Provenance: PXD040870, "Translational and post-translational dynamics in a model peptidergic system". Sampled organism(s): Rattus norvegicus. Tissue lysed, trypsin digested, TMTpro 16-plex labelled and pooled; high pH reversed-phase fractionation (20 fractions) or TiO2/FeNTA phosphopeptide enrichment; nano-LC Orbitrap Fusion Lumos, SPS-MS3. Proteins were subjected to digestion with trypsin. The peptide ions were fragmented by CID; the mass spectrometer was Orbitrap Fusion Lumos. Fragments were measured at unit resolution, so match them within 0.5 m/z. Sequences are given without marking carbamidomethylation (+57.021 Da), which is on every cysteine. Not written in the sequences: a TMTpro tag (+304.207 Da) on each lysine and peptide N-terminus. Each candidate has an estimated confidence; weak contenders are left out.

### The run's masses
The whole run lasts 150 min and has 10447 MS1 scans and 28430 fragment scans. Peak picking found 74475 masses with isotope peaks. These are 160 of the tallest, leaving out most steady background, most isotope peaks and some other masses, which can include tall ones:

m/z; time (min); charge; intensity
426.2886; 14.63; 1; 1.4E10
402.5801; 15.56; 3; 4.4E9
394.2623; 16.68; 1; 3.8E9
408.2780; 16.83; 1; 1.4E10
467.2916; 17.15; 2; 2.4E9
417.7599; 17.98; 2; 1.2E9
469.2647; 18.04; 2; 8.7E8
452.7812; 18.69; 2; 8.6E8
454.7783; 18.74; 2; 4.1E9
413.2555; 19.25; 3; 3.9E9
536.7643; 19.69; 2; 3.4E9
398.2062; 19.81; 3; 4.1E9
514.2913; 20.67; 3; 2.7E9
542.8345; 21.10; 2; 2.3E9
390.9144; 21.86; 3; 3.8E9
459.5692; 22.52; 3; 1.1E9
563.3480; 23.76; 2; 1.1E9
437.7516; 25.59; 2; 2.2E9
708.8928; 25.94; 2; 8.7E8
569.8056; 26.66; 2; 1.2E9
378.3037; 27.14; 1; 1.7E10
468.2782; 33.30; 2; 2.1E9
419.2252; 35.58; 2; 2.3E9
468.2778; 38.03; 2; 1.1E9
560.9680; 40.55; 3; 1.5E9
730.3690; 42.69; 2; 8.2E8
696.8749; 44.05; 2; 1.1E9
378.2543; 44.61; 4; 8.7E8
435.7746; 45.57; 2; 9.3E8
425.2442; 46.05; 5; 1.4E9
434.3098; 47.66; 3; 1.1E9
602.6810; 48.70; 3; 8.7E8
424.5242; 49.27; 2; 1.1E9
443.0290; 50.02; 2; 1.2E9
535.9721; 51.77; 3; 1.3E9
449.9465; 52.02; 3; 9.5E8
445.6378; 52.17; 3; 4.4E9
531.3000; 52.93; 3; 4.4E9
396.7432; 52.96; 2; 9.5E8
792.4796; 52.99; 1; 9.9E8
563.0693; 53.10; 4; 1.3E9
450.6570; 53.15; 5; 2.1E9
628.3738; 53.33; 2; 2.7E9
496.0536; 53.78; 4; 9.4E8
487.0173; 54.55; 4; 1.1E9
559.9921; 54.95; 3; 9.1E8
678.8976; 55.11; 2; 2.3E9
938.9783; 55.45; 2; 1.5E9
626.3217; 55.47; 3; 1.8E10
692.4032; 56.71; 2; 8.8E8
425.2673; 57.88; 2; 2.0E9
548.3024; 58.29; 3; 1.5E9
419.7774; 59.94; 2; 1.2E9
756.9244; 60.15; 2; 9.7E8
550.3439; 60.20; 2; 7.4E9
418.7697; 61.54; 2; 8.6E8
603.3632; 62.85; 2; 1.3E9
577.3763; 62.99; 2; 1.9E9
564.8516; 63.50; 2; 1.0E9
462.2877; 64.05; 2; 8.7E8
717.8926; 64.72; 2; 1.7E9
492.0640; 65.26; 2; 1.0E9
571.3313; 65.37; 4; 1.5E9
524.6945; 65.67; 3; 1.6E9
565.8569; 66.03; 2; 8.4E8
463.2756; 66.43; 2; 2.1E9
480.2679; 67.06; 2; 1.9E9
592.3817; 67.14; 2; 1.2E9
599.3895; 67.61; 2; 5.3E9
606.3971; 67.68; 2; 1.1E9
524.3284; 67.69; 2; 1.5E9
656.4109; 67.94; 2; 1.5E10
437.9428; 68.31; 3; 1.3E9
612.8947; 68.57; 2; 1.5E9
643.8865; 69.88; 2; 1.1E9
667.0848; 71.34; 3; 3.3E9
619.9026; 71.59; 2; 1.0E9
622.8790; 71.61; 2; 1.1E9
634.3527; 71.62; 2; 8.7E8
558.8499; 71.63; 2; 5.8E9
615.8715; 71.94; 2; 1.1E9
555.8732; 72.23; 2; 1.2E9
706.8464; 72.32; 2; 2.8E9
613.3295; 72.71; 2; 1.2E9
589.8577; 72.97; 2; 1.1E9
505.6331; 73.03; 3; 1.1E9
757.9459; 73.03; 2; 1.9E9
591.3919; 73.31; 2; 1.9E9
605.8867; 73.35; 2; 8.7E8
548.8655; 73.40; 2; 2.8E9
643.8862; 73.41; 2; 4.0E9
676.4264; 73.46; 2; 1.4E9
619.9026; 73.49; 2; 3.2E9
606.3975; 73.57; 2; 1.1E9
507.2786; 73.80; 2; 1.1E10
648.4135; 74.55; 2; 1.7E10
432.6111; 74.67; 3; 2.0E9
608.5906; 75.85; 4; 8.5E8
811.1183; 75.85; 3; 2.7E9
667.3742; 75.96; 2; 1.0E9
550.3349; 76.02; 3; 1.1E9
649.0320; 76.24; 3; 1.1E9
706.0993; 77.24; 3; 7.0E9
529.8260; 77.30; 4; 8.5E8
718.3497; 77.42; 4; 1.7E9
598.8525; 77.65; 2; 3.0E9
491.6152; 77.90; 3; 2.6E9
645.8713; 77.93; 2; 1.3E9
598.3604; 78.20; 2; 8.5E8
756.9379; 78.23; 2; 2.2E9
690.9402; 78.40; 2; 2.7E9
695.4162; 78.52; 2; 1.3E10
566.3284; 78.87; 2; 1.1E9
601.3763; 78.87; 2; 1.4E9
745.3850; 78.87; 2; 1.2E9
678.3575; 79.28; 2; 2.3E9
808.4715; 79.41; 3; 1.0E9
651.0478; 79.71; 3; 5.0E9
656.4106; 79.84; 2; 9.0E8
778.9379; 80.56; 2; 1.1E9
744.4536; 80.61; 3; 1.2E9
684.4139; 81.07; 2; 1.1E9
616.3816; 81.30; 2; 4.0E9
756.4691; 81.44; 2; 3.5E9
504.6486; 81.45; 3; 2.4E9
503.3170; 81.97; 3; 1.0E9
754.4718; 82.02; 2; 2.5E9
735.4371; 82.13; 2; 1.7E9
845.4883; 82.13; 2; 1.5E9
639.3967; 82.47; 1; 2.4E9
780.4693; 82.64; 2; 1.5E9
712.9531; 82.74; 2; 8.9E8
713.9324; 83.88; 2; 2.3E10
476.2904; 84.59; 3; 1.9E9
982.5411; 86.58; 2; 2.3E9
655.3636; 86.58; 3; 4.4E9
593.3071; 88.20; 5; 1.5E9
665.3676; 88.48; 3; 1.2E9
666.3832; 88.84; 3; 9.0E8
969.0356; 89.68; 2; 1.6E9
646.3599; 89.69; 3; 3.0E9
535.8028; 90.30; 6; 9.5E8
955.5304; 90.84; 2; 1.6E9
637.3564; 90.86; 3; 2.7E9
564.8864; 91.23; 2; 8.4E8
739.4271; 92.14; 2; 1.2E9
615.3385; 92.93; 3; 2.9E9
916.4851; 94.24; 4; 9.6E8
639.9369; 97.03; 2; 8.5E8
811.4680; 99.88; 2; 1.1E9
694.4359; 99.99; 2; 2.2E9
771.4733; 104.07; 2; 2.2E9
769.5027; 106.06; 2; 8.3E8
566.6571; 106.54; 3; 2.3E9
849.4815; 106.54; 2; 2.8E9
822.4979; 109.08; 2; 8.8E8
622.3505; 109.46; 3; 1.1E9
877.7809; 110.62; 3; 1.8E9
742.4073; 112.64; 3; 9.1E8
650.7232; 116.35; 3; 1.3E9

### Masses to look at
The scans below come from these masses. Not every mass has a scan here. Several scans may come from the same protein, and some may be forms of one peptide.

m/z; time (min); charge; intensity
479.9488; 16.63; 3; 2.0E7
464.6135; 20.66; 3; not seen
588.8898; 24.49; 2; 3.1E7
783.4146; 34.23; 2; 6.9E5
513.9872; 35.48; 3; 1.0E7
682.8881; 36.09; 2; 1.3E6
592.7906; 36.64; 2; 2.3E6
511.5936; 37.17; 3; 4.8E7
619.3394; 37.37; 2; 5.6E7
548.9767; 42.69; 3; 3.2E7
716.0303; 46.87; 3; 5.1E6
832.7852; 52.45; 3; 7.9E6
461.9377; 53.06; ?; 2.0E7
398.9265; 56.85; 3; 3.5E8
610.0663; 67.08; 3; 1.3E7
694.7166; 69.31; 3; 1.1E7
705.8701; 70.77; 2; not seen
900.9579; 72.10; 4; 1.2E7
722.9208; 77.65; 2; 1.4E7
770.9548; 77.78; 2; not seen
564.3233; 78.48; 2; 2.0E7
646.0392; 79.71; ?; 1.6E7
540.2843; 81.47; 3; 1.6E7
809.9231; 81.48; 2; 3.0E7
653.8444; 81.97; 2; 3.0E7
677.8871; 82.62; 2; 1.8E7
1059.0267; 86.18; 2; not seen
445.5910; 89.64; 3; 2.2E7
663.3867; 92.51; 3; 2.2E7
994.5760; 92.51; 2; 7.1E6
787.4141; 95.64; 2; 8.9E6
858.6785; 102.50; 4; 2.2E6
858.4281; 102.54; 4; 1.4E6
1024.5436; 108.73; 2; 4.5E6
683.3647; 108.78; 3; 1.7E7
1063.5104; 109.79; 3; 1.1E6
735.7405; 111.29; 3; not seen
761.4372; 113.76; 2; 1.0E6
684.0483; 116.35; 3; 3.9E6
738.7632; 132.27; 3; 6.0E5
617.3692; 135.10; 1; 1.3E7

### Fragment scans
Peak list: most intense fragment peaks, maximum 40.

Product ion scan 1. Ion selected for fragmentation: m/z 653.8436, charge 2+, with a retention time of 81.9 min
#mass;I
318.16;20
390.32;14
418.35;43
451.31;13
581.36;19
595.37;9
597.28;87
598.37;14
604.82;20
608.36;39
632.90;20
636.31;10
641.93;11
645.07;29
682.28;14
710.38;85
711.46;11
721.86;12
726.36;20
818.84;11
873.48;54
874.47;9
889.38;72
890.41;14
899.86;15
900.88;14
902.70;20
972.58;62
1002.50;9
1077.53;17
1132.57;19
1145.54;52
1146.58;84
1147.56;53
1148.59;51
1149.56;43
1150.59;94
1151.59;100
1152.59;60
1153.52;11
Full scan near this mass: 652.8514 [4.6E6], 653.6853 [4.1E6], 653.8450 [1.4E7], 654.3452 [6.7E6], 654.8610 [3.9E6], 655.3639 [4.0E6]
Proposed peptides:
* LYEYVCR: high
From: Synemin (Synm, G3V9G5)
Explained peaks: y2-17 (318.16), a1 (390.32), b1 (418.35), b2 (581.36), y4 (597.28), y4 M+1 (598.37), parent-18^2+ (645.07), a3 (682.28), b3 (710.38), b3 M+1 (711.46), y5 (726.36), b4 (873.48), b4 M+1 (874.47), y6 (889.38), y6 M+1 (890.41), b5 (972.58), b6 (1132.57)

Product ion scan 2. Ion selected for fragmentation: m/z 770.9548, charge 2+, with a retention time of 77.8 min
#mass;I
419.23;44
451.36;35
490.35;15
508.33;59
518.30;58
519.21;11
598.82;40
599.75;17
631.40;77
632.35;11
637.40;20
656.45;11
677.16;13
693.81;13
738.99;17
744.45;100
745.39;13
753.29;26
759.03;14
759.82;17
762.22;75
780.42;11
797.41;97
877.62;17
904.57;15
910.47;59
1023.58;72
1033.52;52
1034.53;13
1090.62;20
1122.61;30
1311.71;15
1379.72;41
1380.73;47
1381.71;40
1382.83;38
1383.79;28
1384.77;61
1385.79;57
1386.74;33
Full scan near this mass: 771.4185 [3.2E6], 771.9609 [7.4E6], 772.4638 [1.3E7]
Proposed peptides:
* NVLICEGK: high
From: Platelet-derived growth factor receptor beta (Pdgfrb, Q05030)
Explained peaks: b1 (419.23), y1 (451.36), a2 or y2-18 (490.35), y2 (508.33), b2 (518.30), b2 M+1 (519.21), b3 (631.40), b3 M+1 (632.35), y3 (637.40), b4 (744.45), b4 M+1 (745.39), parent-18^2+ (762.22), y4-17 (780.42), y4 (797.41), b5 (904.57), y5 (910.47), y6 (1023.58), b6 (1033.52), b6 M+1 (1034.53), b7 (1090.62), y7 (1122.61)

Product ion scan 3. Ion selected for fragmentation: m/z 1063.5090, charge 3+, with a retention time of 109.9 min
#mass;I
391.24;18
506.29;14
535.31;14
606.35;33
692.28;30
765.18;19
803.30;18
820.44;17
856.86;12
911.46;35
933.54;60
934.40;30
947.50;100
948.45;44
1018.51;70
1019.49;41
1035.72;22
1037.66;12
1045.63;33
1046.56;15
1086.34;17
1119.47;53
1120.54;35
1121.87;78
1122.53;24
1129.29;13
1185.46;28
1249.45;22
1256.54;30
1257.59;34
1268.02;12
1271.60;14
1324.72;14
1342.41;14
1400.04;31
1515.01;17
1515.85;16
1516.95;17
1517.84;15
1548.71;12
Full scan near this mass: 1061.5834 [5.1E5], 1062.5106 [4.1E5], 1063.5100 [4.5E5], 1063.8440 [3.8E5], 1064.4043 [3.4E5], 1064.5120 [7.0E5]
Proposed peptides:
* TEAPEDAPGVQELYQHWLQGEDSER: high
From: Cytosolic iron-sulfur assembly component 3 (Ciao3, Q5BK18)
Explained peaks: y3 (391.24), y4 (506.29), b2 (535.31), b3 (606.35), y6 (692.28), b12^2+ (765.18), y7-17 (803.30), y7 (820.44), y8 (933.54), y8 M+1 (934.40), b6 (947.50), b6 M+1 (948.45), b7 (1018.51), b7 M+1 (1019.49), b16^2+ (1035.72), y17^2+ (1037.66), y18^2+ (1086.34), y9 (1119.47), y9 M+1 (1120.54), y19^2+ (1121.87), b18^2+ (1185.46), b19^2+ (1249.45), y10 (1256.54), b10 (1271.60), b21^2+ (1342.41), b22^2+ (1400.04)

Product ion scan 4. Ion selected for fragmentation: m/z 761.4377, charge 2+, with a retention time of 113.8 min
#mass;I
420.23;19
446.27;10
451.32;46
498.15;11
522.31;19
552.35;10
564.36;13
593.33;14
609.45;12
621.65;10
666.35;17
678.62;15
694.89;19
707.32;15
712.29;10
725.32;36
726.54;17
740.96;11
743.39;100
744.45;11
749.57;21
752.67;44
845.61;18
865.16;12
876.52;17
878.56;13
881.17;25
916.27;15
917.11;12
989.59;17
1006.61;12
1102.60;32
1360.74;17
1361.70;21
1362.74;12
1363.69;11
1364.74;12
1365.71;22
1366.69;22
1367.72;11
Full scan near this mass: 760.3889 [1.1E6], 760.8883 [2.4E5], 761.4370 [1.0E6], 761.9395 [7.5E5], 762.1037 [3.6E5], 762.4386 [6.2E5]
Proposed peptides:
* DTLELLLMNR: low
From: Ankrd49 protein (Ankrd49, B1WC29), if the peptide is right
Explained peaks: y3 or b1 (420.23), parent-18^2+ (752.67), b5 (876.52), b6 (989.59), y9 (1102.60)

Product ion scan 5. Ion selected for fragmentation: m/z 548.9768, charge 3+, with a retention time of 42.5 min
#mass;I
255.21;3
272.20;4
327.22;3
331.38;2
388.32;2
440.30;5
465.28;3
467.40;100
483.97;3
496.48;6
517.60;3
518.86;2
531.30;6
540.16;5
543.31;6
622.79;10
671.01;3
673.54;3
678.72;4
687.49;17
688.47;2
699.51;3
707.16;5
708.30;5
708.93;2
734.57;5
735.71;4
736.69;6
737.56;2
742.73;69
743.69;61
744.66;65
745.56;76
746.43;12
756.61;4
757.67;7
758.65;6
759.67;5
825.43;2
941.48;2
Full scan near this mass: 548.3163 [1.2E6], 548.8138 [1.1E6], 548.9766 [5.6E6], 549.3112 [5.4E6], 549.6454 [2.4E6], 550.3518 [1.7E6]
Proposed peptides:
* CSFNQKPR: fairly high
From: FXYD domain-containing ion transport regulator 6 (Fxyd6, Q91XV6)
Explained peaks: y2-17 (255.21), y2 (272.20), b1 (465.28), b6^2+ or y3-17 (687.49), b3 (699.51), b5 (941.48)

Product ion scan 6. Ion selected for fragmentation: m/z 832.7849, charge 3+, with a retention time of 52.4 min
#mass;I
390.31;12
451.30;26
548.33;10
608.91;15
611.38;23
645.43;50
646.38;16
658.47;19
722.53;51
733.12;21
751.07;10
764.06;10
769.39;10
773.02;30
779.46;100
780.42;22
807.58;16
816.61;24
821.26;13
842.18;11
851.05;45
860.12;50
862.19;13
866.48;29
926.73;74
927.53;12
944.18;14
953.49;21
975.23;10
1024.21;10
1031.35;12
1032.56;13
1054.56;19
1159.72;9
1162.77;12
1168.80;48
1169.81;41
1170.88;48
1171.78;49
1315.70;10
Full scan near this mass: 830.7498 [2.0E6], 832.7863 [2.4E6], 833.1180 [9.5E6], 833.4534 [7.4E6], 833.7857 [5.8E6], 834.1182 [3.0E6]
Proposed peptides:
* DQSPQGDEEKEPPK: high
From: KN motif and ankyrin repeat domains 4 (Kank4, D4A6X3)
Explained peaks: y1 (451.30), y2 or b2 (548.33), y3 (645.43), y3 M+1 (646.38), y7^2+ (733.12), b10^2+ (862.19), b11^2+ (926.73), y12^2+ or b12^2+ (975.23), b7 (1032.56)

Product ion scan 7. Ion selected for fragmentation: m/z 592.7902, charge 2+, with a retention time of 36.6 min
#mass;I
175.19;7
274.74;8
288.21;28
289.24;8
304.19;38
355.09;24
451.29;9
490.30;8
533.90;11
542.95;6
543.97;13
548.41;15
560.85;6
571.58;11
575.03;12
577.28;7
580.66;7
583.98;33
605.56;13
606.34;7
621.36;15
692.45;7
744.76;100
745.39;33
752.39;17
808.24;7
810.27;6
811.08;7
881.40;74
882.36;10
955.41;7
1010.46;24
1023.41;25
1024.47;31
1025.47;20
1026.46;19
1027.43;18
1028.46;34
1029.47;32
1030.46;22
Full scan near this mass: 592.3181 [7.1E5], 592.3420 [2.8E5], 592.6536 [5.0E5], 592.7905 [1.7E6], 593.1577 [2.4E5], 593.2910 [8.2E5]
Proposed peptides:
* GQMMEER: high
From: RUN and FYVE domain-containing protein 1 (Rufy1, F1LR42)
Explained peaks: y1 (175.19), y2 (304.19), b2 (490.30), parent-18^2+ (583.98), b3 (621.36), b4 (752.39), b5 (881.40), b5 M+1 (882.36), b6 (1010.46)

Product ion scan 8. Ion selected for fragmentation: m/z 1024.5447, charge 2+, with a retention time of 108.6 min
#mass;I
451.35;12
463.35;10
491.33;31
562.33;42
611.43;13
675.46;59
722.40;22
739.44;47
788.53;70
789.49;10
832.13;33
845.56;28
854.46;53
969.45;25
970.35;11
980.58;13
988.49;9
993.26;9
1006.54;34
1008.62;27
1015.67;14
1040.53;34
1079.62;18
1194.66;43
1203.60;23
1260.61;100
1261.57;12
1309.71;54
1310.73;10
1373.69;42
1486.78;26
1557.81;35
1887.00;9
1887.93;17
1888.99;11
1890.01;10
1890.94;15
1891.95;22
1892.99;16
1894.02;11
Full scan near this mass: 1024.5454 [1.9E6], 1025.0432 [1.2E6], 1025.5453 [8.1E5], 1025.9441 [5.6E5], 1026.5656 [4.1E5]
Proposed peptides:
* WALLGYADDQCK: high
From: Glyoxalase domain-containing protein 4 (Glod4, Q5I0D1)
Explained peaks: y1 (451.35), a1 (463.35), b1 (491.33), b2 (562.33), y2 (611.43), b3 (675.46), y3-17 (722.40), y3 (739.44), b4 (788.53), b4 M+1 (789.49), b5 (845.56), y4 (854.46), y5 (969.45), y5 M+1 (970.35), a6 (980.58), b6 (1008.62), parent-18^2+ (1015.67), y6 (1040.53), b7 (1079.62), b8 (1194.66), y7 (1203.60), y8 (1260.61), y8 M+1 (1261.57), b9 (1309.71), b9 M+1 (1310.73), y9 (1373.69), y10 (1486.78), y11 (1557.81)

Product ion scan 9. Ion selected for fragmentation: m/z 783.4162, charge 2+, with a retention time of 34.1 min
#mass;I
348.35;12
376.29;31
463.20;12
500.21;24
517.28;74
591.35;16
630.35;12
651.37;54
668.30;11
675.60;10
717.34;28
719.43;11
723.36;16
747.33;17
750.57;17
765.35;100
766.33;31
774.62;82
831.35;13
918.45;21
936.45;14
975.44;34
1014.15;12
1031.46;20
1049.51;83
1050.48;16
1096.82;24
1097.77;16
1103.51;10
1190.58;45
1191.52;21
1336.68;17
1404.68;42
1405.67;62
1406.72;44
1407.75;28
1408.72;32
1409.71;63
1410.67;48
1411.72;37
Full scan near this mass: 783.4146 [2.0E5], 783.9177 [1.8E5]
Proposed peptides:
* ASQGSNSLPSSAR: high
From: Disks large homolog 5 (Dlg5, A0A8I6GLX4)
Explained peaks: a1 (348.35), b1 (376.29), b2 (463.20), y5-17 (500.21), y5 (517.28), b3 (591.35), y6 or b4-18 (630.35), y7 or b5-18 (717.34), parent-18^2+ (774.62), y8 (831.35), y9 (918.45), b7 (936.45), y10 (975.44), b8-18 (1031.46), b8 (1049.51), b8 M+1 (1050.48), y11 (1103.51), y12 (1190.58), y12 M+1 (1191.52)

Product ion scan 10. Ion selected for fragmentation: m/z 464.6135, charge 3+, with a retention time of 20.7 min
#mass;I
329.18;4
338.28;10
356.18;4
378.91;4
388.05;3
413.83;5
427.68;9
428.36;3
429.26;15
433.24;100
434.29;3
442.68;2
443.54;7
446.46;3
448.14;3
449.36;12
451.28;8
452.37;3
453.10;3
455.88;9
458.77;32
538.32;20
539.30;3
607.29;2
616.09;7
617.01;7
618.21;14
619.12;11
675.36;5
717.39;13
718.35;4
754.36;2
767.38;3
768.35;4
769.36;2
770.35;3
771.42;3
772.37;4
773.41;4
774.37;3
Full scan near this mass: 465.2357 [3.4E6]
Proposed peptides:
* QGQVHSK: high
From: Solute carrier family 30, member 10 (Slc30a10, D3ZJB7)
Explained peaks: y3^2+ (338.28), b5^2+ (427.68), b1 (433.24), y1 (451.28), y1 M+1 (452.37), parent-18^3+ (458.77), y2 (538.32), y2 M+1 (539.30), b3 (618.21), y3 (675.36), b4 (717.39), b4 M+1 (718.35)

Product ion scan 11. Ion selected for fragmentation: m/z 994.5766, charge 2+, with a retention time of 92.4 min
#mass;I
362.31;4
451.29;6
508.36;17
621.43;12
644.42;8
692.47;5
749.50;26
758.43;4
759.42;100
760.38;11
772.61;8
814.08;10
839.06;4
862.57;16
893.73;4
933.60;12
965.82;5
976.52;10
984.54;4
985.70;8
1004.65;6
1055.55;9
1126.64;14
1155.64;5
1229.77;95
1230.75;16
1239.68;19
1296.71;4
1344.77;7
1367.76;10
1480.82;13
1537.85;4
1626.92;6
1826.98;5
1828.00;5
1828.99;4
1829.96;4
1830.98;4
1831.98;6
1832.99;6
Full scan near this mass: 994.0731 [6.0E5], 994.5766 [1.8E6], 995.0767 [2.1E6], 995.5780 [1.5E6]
Proposed peptides:
* GPGQDPQAALGALGK: high
From: Valine--tRNA ligase (Vars1, Q04462)
Explained peaks: b1 (362.31), y1 (451.29), y2 (508.36), y3 (621.43), b4 (644.42), y4 (692.47), y5 (749.50), b5 (759.42), b5 M+1 (760.38), y14^2+ (814.08), y6 (862.57), y7 (933.60), b7 (984.54), parent-18^2+ (985.70), y8 (1004.65), b8 (1055.55), b9 (1126.64), y10 (1229.77), y10 M+1 (1230.75), b10 (1239.68), b11 (1296.71), y11 (1344.77), b12 (1367.76), b13 (1480.82), b14 (1537.85), y14 (1626.92)

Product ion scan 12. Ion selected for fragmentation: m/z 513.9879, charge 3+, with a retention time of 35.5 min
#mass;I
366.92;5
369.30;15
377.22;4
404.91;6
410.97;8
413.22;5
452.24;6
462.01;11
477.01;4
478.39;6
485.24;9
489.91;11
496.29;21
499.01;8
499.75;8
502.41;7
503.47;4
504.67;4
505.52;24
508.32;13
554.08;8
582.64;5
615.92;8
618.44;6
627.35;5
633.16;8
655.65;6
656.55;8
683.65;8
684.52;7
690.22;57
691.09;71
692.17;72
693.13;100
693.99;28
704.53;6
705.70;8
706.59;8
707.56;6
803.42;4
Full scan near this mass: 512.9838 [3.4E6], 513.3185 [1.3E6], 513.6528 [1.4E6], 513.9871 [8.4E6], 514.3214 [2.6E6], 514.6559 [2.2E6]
Proposed peptides:
* KGQIAGTTR: fairly high
From: Chemokine-like protein TAFA-5 (Tafa5, M0R7X9)
Explained peaks: b1^2+ (369.30), y3 (377.22), b3^2+ (462.01), y5 (505.52), parent-18^3+ (508.32), b5^2+ (554.08), y6 (618.44), b8^2+ (683.65), y8 (803.42)

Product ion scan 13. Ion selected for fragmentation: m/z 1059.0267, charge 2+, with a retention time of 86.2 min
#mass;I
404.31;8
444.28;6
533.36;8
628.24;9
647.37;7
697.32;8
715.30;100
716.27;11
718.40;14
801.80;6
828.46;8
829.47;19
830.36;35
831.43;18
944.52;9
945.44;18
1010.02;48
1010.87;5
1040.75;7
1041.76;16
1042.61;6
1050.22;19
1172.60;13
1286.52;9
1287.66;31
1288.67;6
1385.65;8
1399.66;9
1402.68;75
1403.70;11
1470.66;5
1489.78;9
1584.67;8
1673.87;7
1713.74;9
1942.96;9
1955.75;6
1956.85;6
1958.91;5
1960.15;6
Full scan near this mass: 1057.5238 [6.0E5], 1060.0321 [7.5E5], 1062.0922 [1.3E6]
Proposed peptides:
* VENALNNLDDSPSPGDR: high
From: Protein Shroom2 (Shroom2, Q7TP36)
Explained peaks: b1 (404.31), y4 (444.28), b2 (533.36), y6 (628.24), b3 (647.37), y7-18 (697.32), y7 (715.30), y7 M+1 (716.27), b4 (718.40), y8 (830.36), b5 (831.43), y9 or b6 (945.44), parent-18^2+ (1050.22), b8 (1172.60), y12 (1286.52), b9 (1287.66), b9 M+1 (1288.67), b10-17 (1385.65), y13 (1399.66), b10 (1402.68), b10 M+1 (1403.70), y14 (1470.66), b11 (1489.78), y15 (1584.67), b13 (1673.87), y16 (1713.74), b16 (1942.96)

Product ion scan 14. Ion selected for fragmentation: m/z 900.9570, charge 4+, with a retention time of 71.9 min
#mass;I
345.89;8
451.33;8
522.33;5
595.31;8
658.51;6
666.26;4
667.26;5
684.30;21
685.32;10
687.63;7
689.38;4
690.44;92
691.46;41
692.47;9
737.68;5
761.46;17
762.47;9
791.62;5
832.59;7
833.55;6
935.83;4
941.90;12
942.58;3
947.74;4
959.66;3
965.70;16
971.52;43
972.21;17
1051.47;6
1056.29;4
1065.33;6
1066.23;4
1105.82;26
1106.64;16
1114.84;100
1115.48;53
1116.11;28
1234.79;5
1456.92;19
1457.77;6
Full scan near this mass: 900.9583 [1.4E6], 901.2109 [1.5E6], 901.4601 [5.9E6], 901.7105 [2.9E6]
Proposed peptides:
* SATPATDGRAT[Phospho]PATEESTVPAAQSSAAPAAK: very low
* SATPATDGRATPATEES[Phospho]TVPAAQSSAAPAAK: very low
* SAT[Phospho]PATDGRATPATEESTVPAAQSSAAPAAK: very low
* SATPATDGRATPAT[Phospho]EESTVPAAQSSAAPAAK: very low
Positional isomers that this scan does not fully resolve.
From: CaM kinase-like vesicle-associated protein (Camkv, Q63092), if the peptide is right
Explained peaks (best match): y4^2+ (345.89), y1 (451.33), y2 (522.33), b11-98^2+ (658.51), y12^2+ (687.63), y4 (690.44), y4 M+1 (691.46), y5 (761.46), y5 M+1 (762.47), b13^2+ (791.62), y6 (832.59), b17-98^2+ (965.70), b19-18^2+ (1105.82), b19^2+ (1114.84)

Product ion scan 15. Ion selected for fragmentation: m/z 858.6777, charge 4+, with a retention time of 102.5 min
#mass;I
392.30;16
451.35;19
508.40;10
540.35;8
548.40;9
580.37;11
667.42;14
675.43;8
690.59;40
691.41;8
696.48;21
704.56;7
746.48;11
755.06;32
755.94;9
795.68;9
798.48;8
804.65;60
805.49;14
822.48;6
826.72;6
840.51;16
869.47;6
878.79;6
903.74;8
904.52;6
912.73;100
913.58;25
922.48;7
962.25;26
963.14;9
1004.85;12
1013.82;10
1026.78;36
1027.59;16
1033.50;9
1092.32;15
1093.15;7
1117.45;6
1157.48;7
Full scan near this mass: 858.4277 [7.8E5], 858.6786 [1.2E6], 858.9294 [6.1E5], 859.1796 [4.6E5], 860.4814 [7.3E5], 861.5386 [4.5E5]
Proposed peptides:
* SPGEAGTESQMEVPTEQESGLIAMSEK with an M+1 precursor: high
From: Protein phosphatase 1, regulatory subunit 3F (Ppp1r3f, A0A8I6AHW4)
Explained peaks: b1 (392.30), y1 (451.35), y7^2+ (548.40), y2 (580.37), y3 (667.42), b4 (675.43), b11^2+ (690.59), b5 (746.48), b12^2+ (755.06), b13-18^2+ (795.68), y4 (798.48), b13^2+ (804.65), y5 (869.47), b15^2+ or y14-18^2+ (903.74), y14^2+ (912.73), y15^2+ (962.25), y16^2+ (1026.78), b8 (1033.50), y17^2+ (1092.32)

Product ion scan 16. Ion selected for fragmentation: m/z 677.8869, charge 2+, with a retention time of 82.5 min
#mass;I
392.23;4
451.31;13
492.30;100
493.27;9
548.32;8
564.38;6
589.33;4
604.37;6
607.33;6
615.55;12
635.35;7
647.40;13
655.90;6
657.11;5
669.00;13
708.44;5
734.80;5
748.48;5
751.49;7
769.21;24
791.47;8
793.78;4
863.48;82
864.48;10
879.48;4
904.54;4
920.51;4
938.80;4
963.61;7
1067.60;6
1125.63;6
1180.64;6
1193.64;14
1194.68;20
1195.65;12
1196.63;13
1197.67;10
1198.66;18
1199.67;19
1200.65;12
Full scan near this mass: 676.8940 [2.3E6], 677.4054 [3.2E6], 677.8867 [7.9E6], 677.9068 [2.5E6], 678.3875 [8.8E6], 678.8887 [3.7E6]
Proposed peptides:
* GSVDQYLLR: medium
From: RING-type E3 ubiquitin transferase (Rnf169, A0ABK0M3L9), if the peptide is right
Explained peaks: b3 (548.32), y4 (564.38), a4 (635.35), parent-18^2+ (669.00), b5 (791.47), b7 (1067.60), b8 (1180.64)

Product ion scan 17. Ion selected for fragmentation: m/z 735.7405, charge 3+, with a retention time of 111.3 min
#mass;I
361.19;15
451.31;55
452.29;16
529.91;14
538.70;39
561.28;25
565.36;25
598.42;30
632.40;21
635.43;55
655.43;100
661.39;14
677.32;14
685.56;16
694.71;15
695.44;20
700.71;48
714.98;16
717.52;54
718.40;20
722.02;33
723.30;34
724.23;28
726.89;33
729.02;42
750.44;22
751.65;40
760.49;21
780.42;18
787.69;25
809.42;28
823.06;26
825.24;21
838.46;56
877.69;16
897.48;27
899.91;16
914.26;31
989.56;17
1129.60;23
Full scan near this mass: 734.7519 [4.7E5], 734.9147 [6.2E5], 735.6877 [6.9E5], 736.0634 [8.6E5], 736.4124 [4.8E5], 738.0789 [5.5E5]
Proposed peptides:
* DIQVTQSPSSLLASLGER: fairly high
From: RCG47026 (rCG_47026, A6KUH2)
Explained peaks: y3 (361.19), y5 (561.28), y11^2+ (565.36), y6 (632.40), b3 (661.39), b11-18^2+ (722.02), y14^2+ (723.30), b4 (760.49), b12^2+ (787.69), b13^2+ (823.06), b15-18^2+ (914.26), b6 (989.56), y11 (1129.60)

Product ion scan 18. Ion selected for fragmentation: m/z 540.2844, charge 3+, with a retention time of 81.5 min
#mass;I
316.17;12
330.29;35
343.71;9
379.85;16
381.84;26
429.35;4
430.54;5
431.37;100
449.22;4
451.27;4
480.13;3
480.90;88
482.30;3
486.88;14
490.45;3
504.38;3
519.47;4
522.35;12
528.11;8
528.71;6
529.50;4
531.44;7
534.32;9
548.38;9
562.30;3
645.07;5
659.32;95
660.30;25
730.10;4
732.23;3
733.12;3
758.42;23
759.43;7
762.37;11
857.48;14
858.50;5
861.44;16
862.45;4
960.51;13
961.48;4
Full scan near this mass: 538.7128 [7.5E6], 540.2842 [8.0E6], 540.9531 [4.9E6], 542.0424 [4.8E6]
Proposed peptides:
* DNPMVVPLCNR: high
From: Valine--tRNA ligase (Vars1, Q04462)
Explained peaks: b3^2+ (316.17), y5^2+ (330.29), y6^2+ (379.85), b4^2+ (381.84), y7^2+ (429.35), b5^2+ (431.37), y3 (449.22), b6^2+ (480.90), b2 (534.32), y4 (562.30), y5 (659.32), y5 M+1 (660.30), y6 (758.42), y6 M+1 (759.43), b4 (762.37), y7 (857.48), y7 M+1 (858.50), b5 (861.44), b5 M+1 (862.45), b6 (960.51), b6 M+1 (961.48)

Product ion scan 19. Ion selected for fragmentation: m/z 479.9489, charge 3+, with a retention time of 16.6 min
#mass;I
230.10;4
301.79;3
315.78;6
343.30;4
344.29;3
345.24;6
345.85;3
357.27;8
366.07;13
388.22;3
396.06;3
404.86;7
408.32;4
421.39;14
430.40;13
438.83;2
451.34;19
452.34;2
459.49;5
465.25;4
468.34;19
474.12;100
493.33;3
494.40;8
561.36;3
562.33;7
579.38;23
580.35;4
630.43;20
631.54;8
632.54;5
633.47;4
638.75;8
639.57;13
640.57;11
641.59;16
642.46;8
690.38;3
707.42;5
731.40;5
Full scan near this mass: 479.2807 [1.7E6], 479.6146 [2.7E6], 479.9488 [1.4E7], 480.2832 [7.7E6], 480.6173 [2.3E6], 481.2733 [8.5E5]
Proposed peptides:
* TSHTQQK: high
From: GH3 domain containing (Ghdc, D3ZX06)
Explained peaks: b4^2+ (366.07), y4^2+ (404.86), b5-18^2+ (421.39), b5^2+ (430.40), y1 (451.34), y1 M+1 (452.34), parent-18^3+ (474.12), b2 (493.33), b6^2+ (494.40), y2-18 (561.36), y2-17 (562.33), y2 (579.38), y2 M+1 (580.35), b3 (630.43), b3 M+1 (631.54), y3-17 (690.38), y3 (707.42), b4 (731.40)

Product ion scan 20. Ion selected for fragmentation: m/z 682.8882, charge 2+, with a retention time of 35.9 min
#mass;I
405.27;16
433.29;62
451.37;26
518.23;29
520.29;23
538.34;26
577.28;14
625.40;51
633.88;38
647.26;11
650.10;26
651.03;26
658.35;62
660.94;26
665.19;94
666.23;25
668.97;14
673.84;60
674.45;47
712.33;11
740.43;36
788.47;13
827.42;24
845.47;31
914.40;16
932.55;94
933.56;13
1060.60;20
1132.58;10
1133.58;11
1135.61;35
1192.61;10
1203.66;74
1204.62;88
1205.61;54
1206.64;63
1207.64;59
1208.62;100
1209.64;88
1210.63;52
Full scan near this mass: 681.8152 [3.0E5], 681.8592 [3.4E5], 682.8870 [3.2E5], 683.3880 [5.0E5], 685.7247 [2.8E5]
Proposed peptides:
* QSGYSSK: high
From: Unconventional myosin-IXa (Myo9a, Q9Z1N3)
Explained peaks: a1 (405.27), b1 (433.29), y1 (451.37), b2 (520.29), y2 (538.34), b3 (577.28), y3 (625.40), parent-18^2+ (673.84), b4 (740.43), y4 (788.47), b5 (827.42), y5 (845.47), b6 (914.40), y6 (932.55), y6 M+1 (933.56)

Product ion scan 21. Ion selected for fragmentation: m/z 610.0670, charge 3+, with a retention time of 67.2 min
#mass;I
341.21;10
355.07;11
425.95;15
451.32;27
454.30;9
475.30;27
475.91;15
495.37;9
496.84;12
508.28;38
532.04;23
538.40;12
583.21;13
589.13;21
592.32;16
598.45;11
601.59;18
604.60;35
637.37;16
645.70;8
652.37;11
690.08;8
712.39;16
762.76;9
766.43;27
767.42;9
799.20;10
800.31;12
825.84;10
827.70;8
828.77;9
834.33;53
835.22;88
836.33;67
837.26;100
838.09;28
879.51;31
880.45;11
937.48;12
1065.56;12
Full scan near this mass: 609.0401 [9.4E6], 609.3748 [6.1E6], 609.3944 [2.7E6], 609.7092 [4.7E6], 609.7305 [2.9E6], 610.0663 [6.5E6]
Proposed peptides:
* KLVLNNSK: high
From: Tubulin-specific chaperone cofactor E-like protein (Tbcel, Q5PQJ7)
Explained peaks: b2^2+ (425.95), y1 (451.32), b3^2+ (475.30), b4^2+ (532.04), y2 (538.40), b5^2+ (589.13), y3 (652.37), y4 (766.43), y4 M+1 (767.42), y5 (879.51), y5 M+1 (880.45)

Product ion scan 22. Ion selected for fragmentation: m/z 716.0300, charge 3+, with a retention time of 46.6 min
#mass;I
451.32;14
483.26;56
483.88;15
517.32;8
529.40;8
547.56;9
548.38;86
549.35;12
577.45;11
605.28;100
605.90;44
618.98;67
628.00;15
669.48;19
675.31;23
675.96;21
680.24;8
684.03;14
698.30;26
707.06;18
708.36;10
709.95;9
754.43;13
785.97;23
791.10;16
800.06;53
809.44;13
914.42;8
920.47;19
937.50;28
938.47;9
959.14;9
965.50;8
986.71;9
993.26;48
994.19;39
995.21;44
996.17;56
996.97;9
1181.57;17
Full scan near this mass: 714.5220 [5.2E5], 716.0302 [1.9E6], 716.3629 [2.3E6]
Proposed peptides:
* RYPEDEDQTCPK: high
From: RCG22866, isoform CRA_a (rCG_22866, A6KPA5)
Explained peaks: y1 (451.32), b5^2+ (483.26), y2 (548.38), y2 M+1 (549.35), b7^2+ (605.28), b8^2+ (669.48), y3 (708.36), b10^2+ (800.06), y4 (809.44), y5-17 (920.47), y5 (937.50), y5 M+1 (938.47), b5 (965.50), y7 (1181.57)

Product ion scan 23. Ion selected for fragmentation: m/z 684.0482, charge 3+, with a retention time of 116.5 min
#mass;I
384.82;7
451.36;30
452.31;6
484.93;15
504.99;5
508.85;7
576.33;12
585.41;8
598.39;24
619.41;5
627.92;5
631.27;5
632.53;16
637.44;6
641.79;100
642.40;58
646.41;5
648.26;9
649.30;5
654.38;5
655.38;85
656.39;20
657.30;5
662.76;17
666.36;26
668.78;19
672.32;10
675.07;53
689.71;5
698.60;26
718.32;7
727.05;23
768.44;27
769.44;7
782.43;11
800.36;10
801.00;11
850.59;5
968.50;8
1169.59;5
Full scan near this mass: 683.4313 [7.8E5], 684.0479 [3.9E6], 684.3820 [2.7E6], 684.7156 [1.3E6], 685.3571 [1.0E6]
Proposed peptides:
* SLNYWSNLLGM[Oxidation]K: high
From: Glyoxalase domain-containing protein 4 (Glod4, Q5I0D1)
Explained peaks: y4^2+ (384.82), y1 (451.36), y1 M+1 (452.31), b5^2+ (484.93), b7-18^2+ (576.33), b7^2+ (585.41), y2 (598.39), b3 (619.41), y3-18 (637.44), b8^2+ (641.79), y3 (655.38), y3 M+1 (656.39), b9^2+ (698.60), b10^2+ (727.05), y4 (768.44), y4 M+1 (769.44), b4 (782.43), b11^2+ (800.36), b5 (968.50), b7 (1169.59)

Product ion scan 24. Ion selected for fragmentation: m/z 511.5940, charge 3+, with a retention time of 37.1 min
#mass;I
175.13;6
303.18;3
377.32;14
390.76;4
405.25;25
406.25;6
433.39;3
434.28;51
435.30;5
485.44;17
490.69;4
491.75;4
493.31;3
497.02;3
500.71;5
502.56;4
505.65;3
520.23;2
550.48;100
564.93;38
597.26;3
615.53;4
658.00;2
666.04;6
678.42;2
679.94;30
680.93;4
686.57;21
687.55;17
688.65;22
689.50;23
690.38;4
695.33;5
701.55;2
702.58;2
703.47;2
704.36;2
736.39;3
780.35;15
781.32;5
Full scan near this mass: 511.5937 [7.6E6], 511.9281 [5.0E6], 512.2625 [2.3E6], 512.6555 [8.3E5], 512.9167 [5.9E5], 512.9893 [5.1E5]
Proposed peptides:
* EYRPYDTER: high
From: Intracellular hyaluronan-binding protein 4 (Habp4, A1L1K8)
Explained peaks: y1 (175.13), b3^2+ (377.32), y6^2+ (390.76), y3 (405.25), b1 (434.28), b1 M+1 (435.30), y4 (520.23), y8^2+ (550.48), b6^2+ (564.93), b2 (597.26), b7^2+ (615.53), b8^2+ (679.94), b3-17 (736.39), y6 (780.35), y6 M+1 (781.32)

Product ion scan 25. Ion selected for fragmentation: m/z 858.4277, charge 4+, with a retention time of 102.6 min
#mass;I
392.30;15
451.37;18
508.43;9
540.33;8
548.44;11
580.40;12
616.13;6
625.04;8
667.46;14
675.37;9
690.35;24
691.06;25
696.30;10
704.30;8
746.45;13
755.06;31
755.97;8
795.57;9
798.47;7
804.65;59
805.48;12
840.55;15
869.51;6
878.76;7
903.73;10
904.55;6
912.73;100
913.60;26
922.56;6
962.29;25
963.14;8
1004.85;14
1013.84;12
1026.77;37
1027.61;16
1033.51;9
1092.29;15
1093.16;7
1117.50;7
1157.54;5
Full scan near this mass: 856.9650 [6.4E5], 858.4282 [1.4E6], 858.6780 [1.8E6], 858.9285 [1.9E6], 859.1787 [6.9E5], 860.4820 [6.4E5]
Proposed peptides:
* SPGEAGTESQMEVPTEQESGLIAMSEK: high
From: Protein phosphatase 1, regulatory subunit 3F (Ppp1r3f, A0A8I6AHW4)
Explained peaks: b1 (392.30), y1 (451.37), y7^2+ (548.44), y2 (580.40), b10^2+ (625.04), y3 (667.46), b4 (675.37), b11^2+ (690.35), b5 (746.45), b12^2+ (755.06), b13-18^2+ (795.57), y4 (798.47), b13^2+ (804.65), y5 (869.51), b15^2+ or y14-18^2+ (903.73), y14^2+ (912.73), y15^2+ (962.29), y16^2+ (1026.77), b8 (1033.51), y17^2+ (1092.29)

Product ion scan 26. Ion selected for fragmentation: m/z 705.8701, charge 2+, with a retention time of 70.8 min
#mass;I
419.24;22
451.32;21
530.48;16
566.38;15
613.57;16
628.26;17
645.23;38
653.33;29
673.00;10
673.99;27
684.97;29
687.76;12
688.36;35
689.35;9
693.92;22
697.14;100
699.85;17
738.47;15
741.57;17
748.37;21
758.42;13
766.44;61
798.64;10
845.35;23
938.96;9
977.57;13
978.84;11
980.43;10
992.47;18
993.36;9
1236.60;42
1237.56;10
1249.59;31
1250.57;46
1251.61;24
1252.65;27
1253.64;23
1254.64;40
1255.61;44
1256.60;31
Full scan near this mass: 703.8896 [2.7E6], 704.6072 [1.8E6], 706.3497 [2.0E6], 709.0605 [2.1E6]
Proposed peptides:
* NFSLPNSGDR: high
From: KN motif and ankyrin repeat domains 4 (Kank4, D4A6X3)
Explained peaks: b1 (419.24), b2 (566.38), y6-17 (628.26), y6 (645.23), b3 (653.33), parent-18^2+ (697.14), a4 (738.47), b4-18 (748.37), y7 (758.42), b4 (766.44), y8 (845.35), b6 (977.57), y9 (992.47), y9 M+1 (993.36), b9 (1236.60), b9 M+1 (1237.56)

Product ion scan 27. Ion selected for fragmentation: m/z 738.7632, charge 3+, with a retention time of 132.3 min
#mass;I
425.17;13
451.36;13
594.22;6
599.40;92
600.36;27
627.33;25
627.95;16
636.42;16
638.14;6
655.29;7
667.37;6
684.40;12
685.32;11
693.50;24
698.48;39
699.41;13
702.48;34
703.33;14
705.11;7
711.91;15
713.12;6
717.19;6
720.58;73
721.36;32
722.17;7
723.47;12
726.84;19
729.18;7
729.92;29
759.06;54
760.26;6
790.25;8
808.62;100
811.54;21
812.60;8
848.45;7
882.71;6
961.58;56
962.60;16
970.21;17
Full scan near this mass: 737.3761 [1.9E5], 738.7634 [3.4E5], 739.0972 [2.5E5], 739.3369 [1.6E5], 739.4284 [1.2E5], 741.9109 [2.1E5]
Proposed peptides:
* LAFPDLPESELVPLITR: fairly high
From: Arf-GAP with dual PH domain-containing protein 2 (Adap2, Q9JK15)
Explained peaks: y5 (599.40), y5 M+1 (600.36), y11^2+ (627.33), b3 (636.42), b9^2+ (638.14), b10-18^2+ (693.50), y6 (698.48), y6 M+1 (699.41), b10^2+ (702.48), b11^2+ (759.06), y14^2+ (790.25), b12^2+ (808.62), y7 (811.54), y7 M+1 (812.60), b5 (848.45), b6 (961.58), b6 M+1 (962.60), b15^2+ (970.21)

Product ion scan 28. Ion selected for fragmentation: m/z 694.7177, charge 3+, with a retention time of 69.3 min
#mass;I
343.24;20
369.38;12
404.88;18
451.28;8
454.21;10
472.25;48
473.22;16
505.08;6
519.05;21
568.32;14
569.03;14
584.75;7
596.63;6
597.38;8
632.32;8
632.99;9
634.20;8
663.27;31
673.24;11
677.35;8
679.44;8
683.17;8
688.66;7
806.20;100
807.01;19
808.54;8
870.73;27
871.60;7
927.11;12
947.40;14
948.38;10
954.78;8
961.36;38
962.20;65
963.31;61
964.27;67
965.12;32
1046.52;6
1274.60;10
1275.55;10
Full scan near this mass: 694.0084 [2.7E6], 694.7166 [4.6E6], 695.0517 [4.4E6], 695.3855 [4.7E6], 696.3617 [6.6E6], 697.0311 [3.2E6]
Proposed peptides:
* KAPMVGAMTDEPAR: high
From: Protein phosphatase 1, regulatory subunit 3F (Ppp1r3f, A0A8I6AHW4)
Explained peaks: y3 (343.24), b1^2+ (369.38), b2^2+ (404.88), y4-18 (454.21), y4 (472.25), y4 M+1 (473.22), b4^2+ (519.05), b5^2+ (568.32), b7^2+ (632.32), y13^2+ (673.24), b10^2+ (806.20), b2 (808.54), b11^2+ (870.73), y9 (947.40), y9 M+1 (948.38), b13^2+ (954.78), y10 (1046.52), y12 (1274.60), y12 M+1 (1275.55)

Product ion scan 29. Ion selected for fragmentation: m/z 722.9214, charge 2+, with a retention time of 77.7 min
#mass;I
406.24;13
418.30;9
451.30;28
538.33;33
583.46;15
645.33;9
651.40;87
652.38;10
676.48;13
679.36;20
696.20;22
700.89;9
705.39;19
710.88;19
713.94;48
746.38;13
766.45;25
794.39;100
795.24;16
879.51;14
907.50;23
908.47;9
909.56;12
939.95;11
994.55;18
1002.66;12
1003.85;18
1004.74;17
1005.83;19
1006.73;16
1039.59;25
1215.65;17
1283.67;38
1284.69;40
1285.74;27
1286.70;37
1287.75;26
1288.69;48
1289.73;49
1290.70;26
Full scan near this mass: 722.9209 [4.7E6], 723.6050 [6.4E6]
Proposed peptides:
* TCLDLSK: high
From: Islet cell autoantigen 1 (Ica1, Q63054)
Explained peaks: b1 (406.24), y1 (451.30), y2 or a2 (538.33), y3 or a3 (651.40), b3 (679.36), parent-18^2+ (713.94), y4 (766.45), b4 (794.39), b4 M+1 (795.24), y5 (879.51), b5 (907.50), b5 M+1 (908.47), b6 (994.55), y6 (1039.59)

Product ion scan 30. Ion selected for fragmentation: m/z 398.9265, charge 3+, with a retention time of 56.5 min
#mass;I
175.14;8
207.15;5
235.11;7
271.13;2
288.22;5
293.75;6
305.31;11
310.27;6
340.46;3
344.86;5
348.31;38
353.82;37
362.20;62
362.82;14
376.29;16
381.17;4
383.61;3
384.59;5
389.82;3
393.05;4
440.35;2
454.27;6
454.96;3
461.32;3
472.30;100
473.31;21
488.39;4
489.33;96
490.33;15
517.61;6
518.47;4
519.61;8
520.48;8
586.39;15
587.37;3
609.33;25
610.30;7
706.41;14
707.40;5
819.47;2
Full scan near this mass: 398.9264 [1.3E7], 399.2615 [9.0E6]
Proposed peptides:
* RFVLLSR: very low
From: Arf-GAP with dual PH domain-containing protein 2 (Adap2, Q9JK15), if the peptide is right
Explained peaks: y1 (175.14), b1 (461.32), y4 (488.39)

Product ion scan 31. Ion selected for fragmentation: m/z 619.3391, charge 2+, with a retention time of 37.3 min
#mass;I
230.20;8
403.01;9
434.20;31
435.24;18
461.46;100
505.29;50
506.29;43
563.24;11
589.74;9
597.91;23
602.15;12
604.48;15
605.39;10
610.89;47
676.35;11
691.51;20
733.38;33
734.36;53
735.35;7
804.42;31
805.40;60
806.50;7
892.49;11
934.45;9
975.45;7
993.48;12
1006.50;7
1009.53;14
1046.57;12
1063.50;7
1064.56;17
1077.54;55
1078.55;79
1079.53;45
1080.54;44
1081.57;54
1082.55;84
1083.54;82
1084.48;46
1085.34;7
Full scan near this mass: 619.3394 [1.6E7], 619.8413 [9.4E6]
Proposed peptides:
* EGLEASTAR: fairly high
From: Synemin (Synm, G3V9G5)
Explained peaks: y8^2+ (403.01), y4 or b1 (434.20), y5 (505.29), b3 (604.48), b4 (733.38), y8 (804.42), b7-17 (975.45), b8 (1063.50)

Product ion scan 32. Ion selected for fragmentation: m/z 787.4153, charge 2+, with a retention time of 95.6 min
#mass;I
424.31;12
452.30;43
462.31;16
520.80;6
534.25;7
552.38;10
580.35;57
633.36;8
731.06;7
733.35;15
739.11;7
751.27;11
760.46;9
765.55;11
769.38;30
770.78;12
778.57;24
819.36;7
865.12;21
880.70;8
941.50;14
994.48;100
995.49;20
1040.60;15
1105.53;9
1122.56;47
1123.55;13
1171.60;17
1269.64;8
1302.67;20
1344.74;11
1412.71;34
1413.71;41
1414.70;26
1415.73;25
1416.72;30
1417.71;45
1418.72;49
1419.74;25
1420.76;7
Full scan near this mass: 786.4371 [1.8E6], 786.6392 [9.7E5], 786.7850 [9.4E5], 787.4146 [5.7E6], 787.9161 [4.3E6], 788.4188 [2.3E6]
Proposed peptides:
* FQPTYVMMPR: high
From: Plasma protease C1 inhibitor (Serping1, Q6P734)
Explained peaks: a1 (424.31), b1 (452.30), y4 (534.25), a2 (552.38), b2 (580.35), y5 (633.36), b4-18 (760.46), b5 (941.50), y8 (994.48), y8 M+1 (995.49), b6 (1040.60), y9-17 (1105.53), y9 (1122.56), y9 M+1 (1123.55), b7 (1171.60), b8 (1302.67)

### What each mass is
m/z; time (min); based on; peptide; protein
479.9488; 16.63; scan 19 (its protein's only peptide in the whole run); TSHTQQK; Ghdc (rests on one peptide)
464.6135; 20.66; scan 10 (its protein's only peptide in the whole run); QGQVHSK; Slc30a10 (rests on one peptide)
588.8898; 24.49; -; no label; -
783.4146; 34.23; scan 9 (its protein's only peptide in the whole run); ASQGSNSLPSSAR; Dlg5 (rests on one peptide)
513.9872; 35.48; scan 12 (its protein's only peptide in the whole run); KGQIAGTTR; Tafa5 (rests on one peptide)
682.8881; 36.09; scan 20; QSGYSSK; Myo9a
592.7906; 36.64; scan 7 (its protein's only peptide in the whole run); GQMMEER; Rufy1 (rests on one peptide)
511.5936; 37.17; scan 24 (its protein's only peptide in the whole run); EYRPYDTER; Habp4 (rests on one peptide)
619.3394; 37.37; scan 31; EGLEASTAR; Synm
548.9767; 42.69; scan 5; CSFNQKPR; Fxyd6
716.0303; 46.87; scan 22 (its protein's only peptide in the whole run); RYPEDEDQTCPK; RCG22866, isoform CRA_a (A6KPA5) (rests on one peptide)
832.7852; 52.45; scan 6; DQSPQGDEEKEPPK; Kank4
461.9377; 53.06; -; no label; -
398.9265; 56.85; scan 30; RFVLLSR (only a guess); Adap2, if the peptide is right
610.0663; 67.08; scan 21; KLVLNNSK; Tbcel
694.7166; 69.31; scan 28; KAPMVGAMTDEPAR; Ppp1r3f
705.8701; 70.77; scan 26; NFSLPNSGDR; Kank4
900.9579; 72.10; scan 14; SATPATDGRAT[Phospho]PATEESTVPAAQSSAAPAAK (only a guess); Camkv, if the peptide is right
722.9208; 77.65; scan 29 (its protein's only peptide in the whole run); TCLDLSK; Ica1 (rests on one peptide)
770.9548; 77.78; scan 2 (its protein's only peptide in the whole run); NVLICEGK; Pdgfrb (rests on one peptide)
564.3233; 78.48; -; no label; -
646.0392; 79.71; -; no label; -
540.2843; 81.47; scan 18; DNPMVVPLCNR; Vars1
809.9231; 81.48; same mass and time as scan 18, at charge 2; DNPMVVPLCNR; Vars1
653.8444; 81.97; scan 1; LYEYVCR; Synm
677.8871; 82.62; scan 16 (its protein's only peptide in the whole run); GSVDQYLLR (uncertain); Rnf169, if the peptide is right (rests on one peptide)
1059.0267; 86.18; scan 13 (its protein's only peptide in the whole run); VENALNNLDDSPSPGDR; Shroom2 (rests on one peptide)
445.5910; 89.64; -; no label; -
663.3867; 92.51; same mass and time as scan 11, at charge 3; GPGQDPQAALGALGK; Vars1
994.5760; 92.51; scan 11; GPGQDPQAALGALGK; Vars1
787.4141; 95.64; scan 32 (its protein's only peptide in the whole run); FQPTYVMMPR; Serping1 (rests on one peptide)
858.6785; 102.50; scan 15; SPGEAGTESQMEVPTEQESGLIAMSEK with an M+1 precursor; Ppp1r3f
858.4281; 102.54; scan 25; SPGEAGTESQMEVPTEQESGLIAMSEK; Ppp1r3f
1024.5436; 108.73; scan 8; WALLGYADDQCK; Glod4
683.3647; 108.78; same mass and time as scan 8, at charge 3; WALLGYADDQCK; Glod4
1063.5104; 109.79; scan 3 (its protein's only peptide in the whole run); TEAPEDAPGVQELYQHWLQGEDSER; Ciao3 (rests on one peptide)
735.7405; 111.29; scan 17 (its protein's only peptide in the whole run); DIQVTQSPSSLLASLGER; RCG47026 (A6KUH2) (rests on one peptide)
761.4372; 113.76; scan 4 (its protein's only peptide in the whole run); DTLELLLMNR (uncertain); Ankrd49, if the peptide is right (rests on one peptide)
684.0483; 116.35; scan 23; SLNYWSNLLGM[Oxidation]K; Glod4
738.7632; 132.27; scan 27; LAFPDLPESELVPLITR; Adap2
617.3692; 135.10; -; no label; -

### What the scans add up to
- Scans 1 and 31: 2 peptides of Synemin (Synm, G3V9G5). These scans cover residues 22-28 and 98-106 of its 1557 residues.
- Scans 6 and 26: 2 peptides of KN motif and ankyrin repeat domains 4 (Kank4, D4A6X3). These scans cover residues 18-31 and 82-91 of its 1020 residues.
- Scans 8 and 23: 2 peptides of Glyoxalase domain-containing protein 4 (Glod4, Q5I0D1). These scans cover residues 151-162 and 172-183 of its 298 residues.
- Scans 11 and 18: 2 peptides of Valine--tRNA ligase (Vars1, Q04462). These scans cover residues 123-137 and 655-665 of its 1264 residues.
- Scans 15, 25 and 28: 2 peptides of Protein phosphatase 1, regulatory subunit 3F (Ppp1r3f, A0A8I6AHW4). These scans cover residues 461-474 and 668-694 of its 801 residues.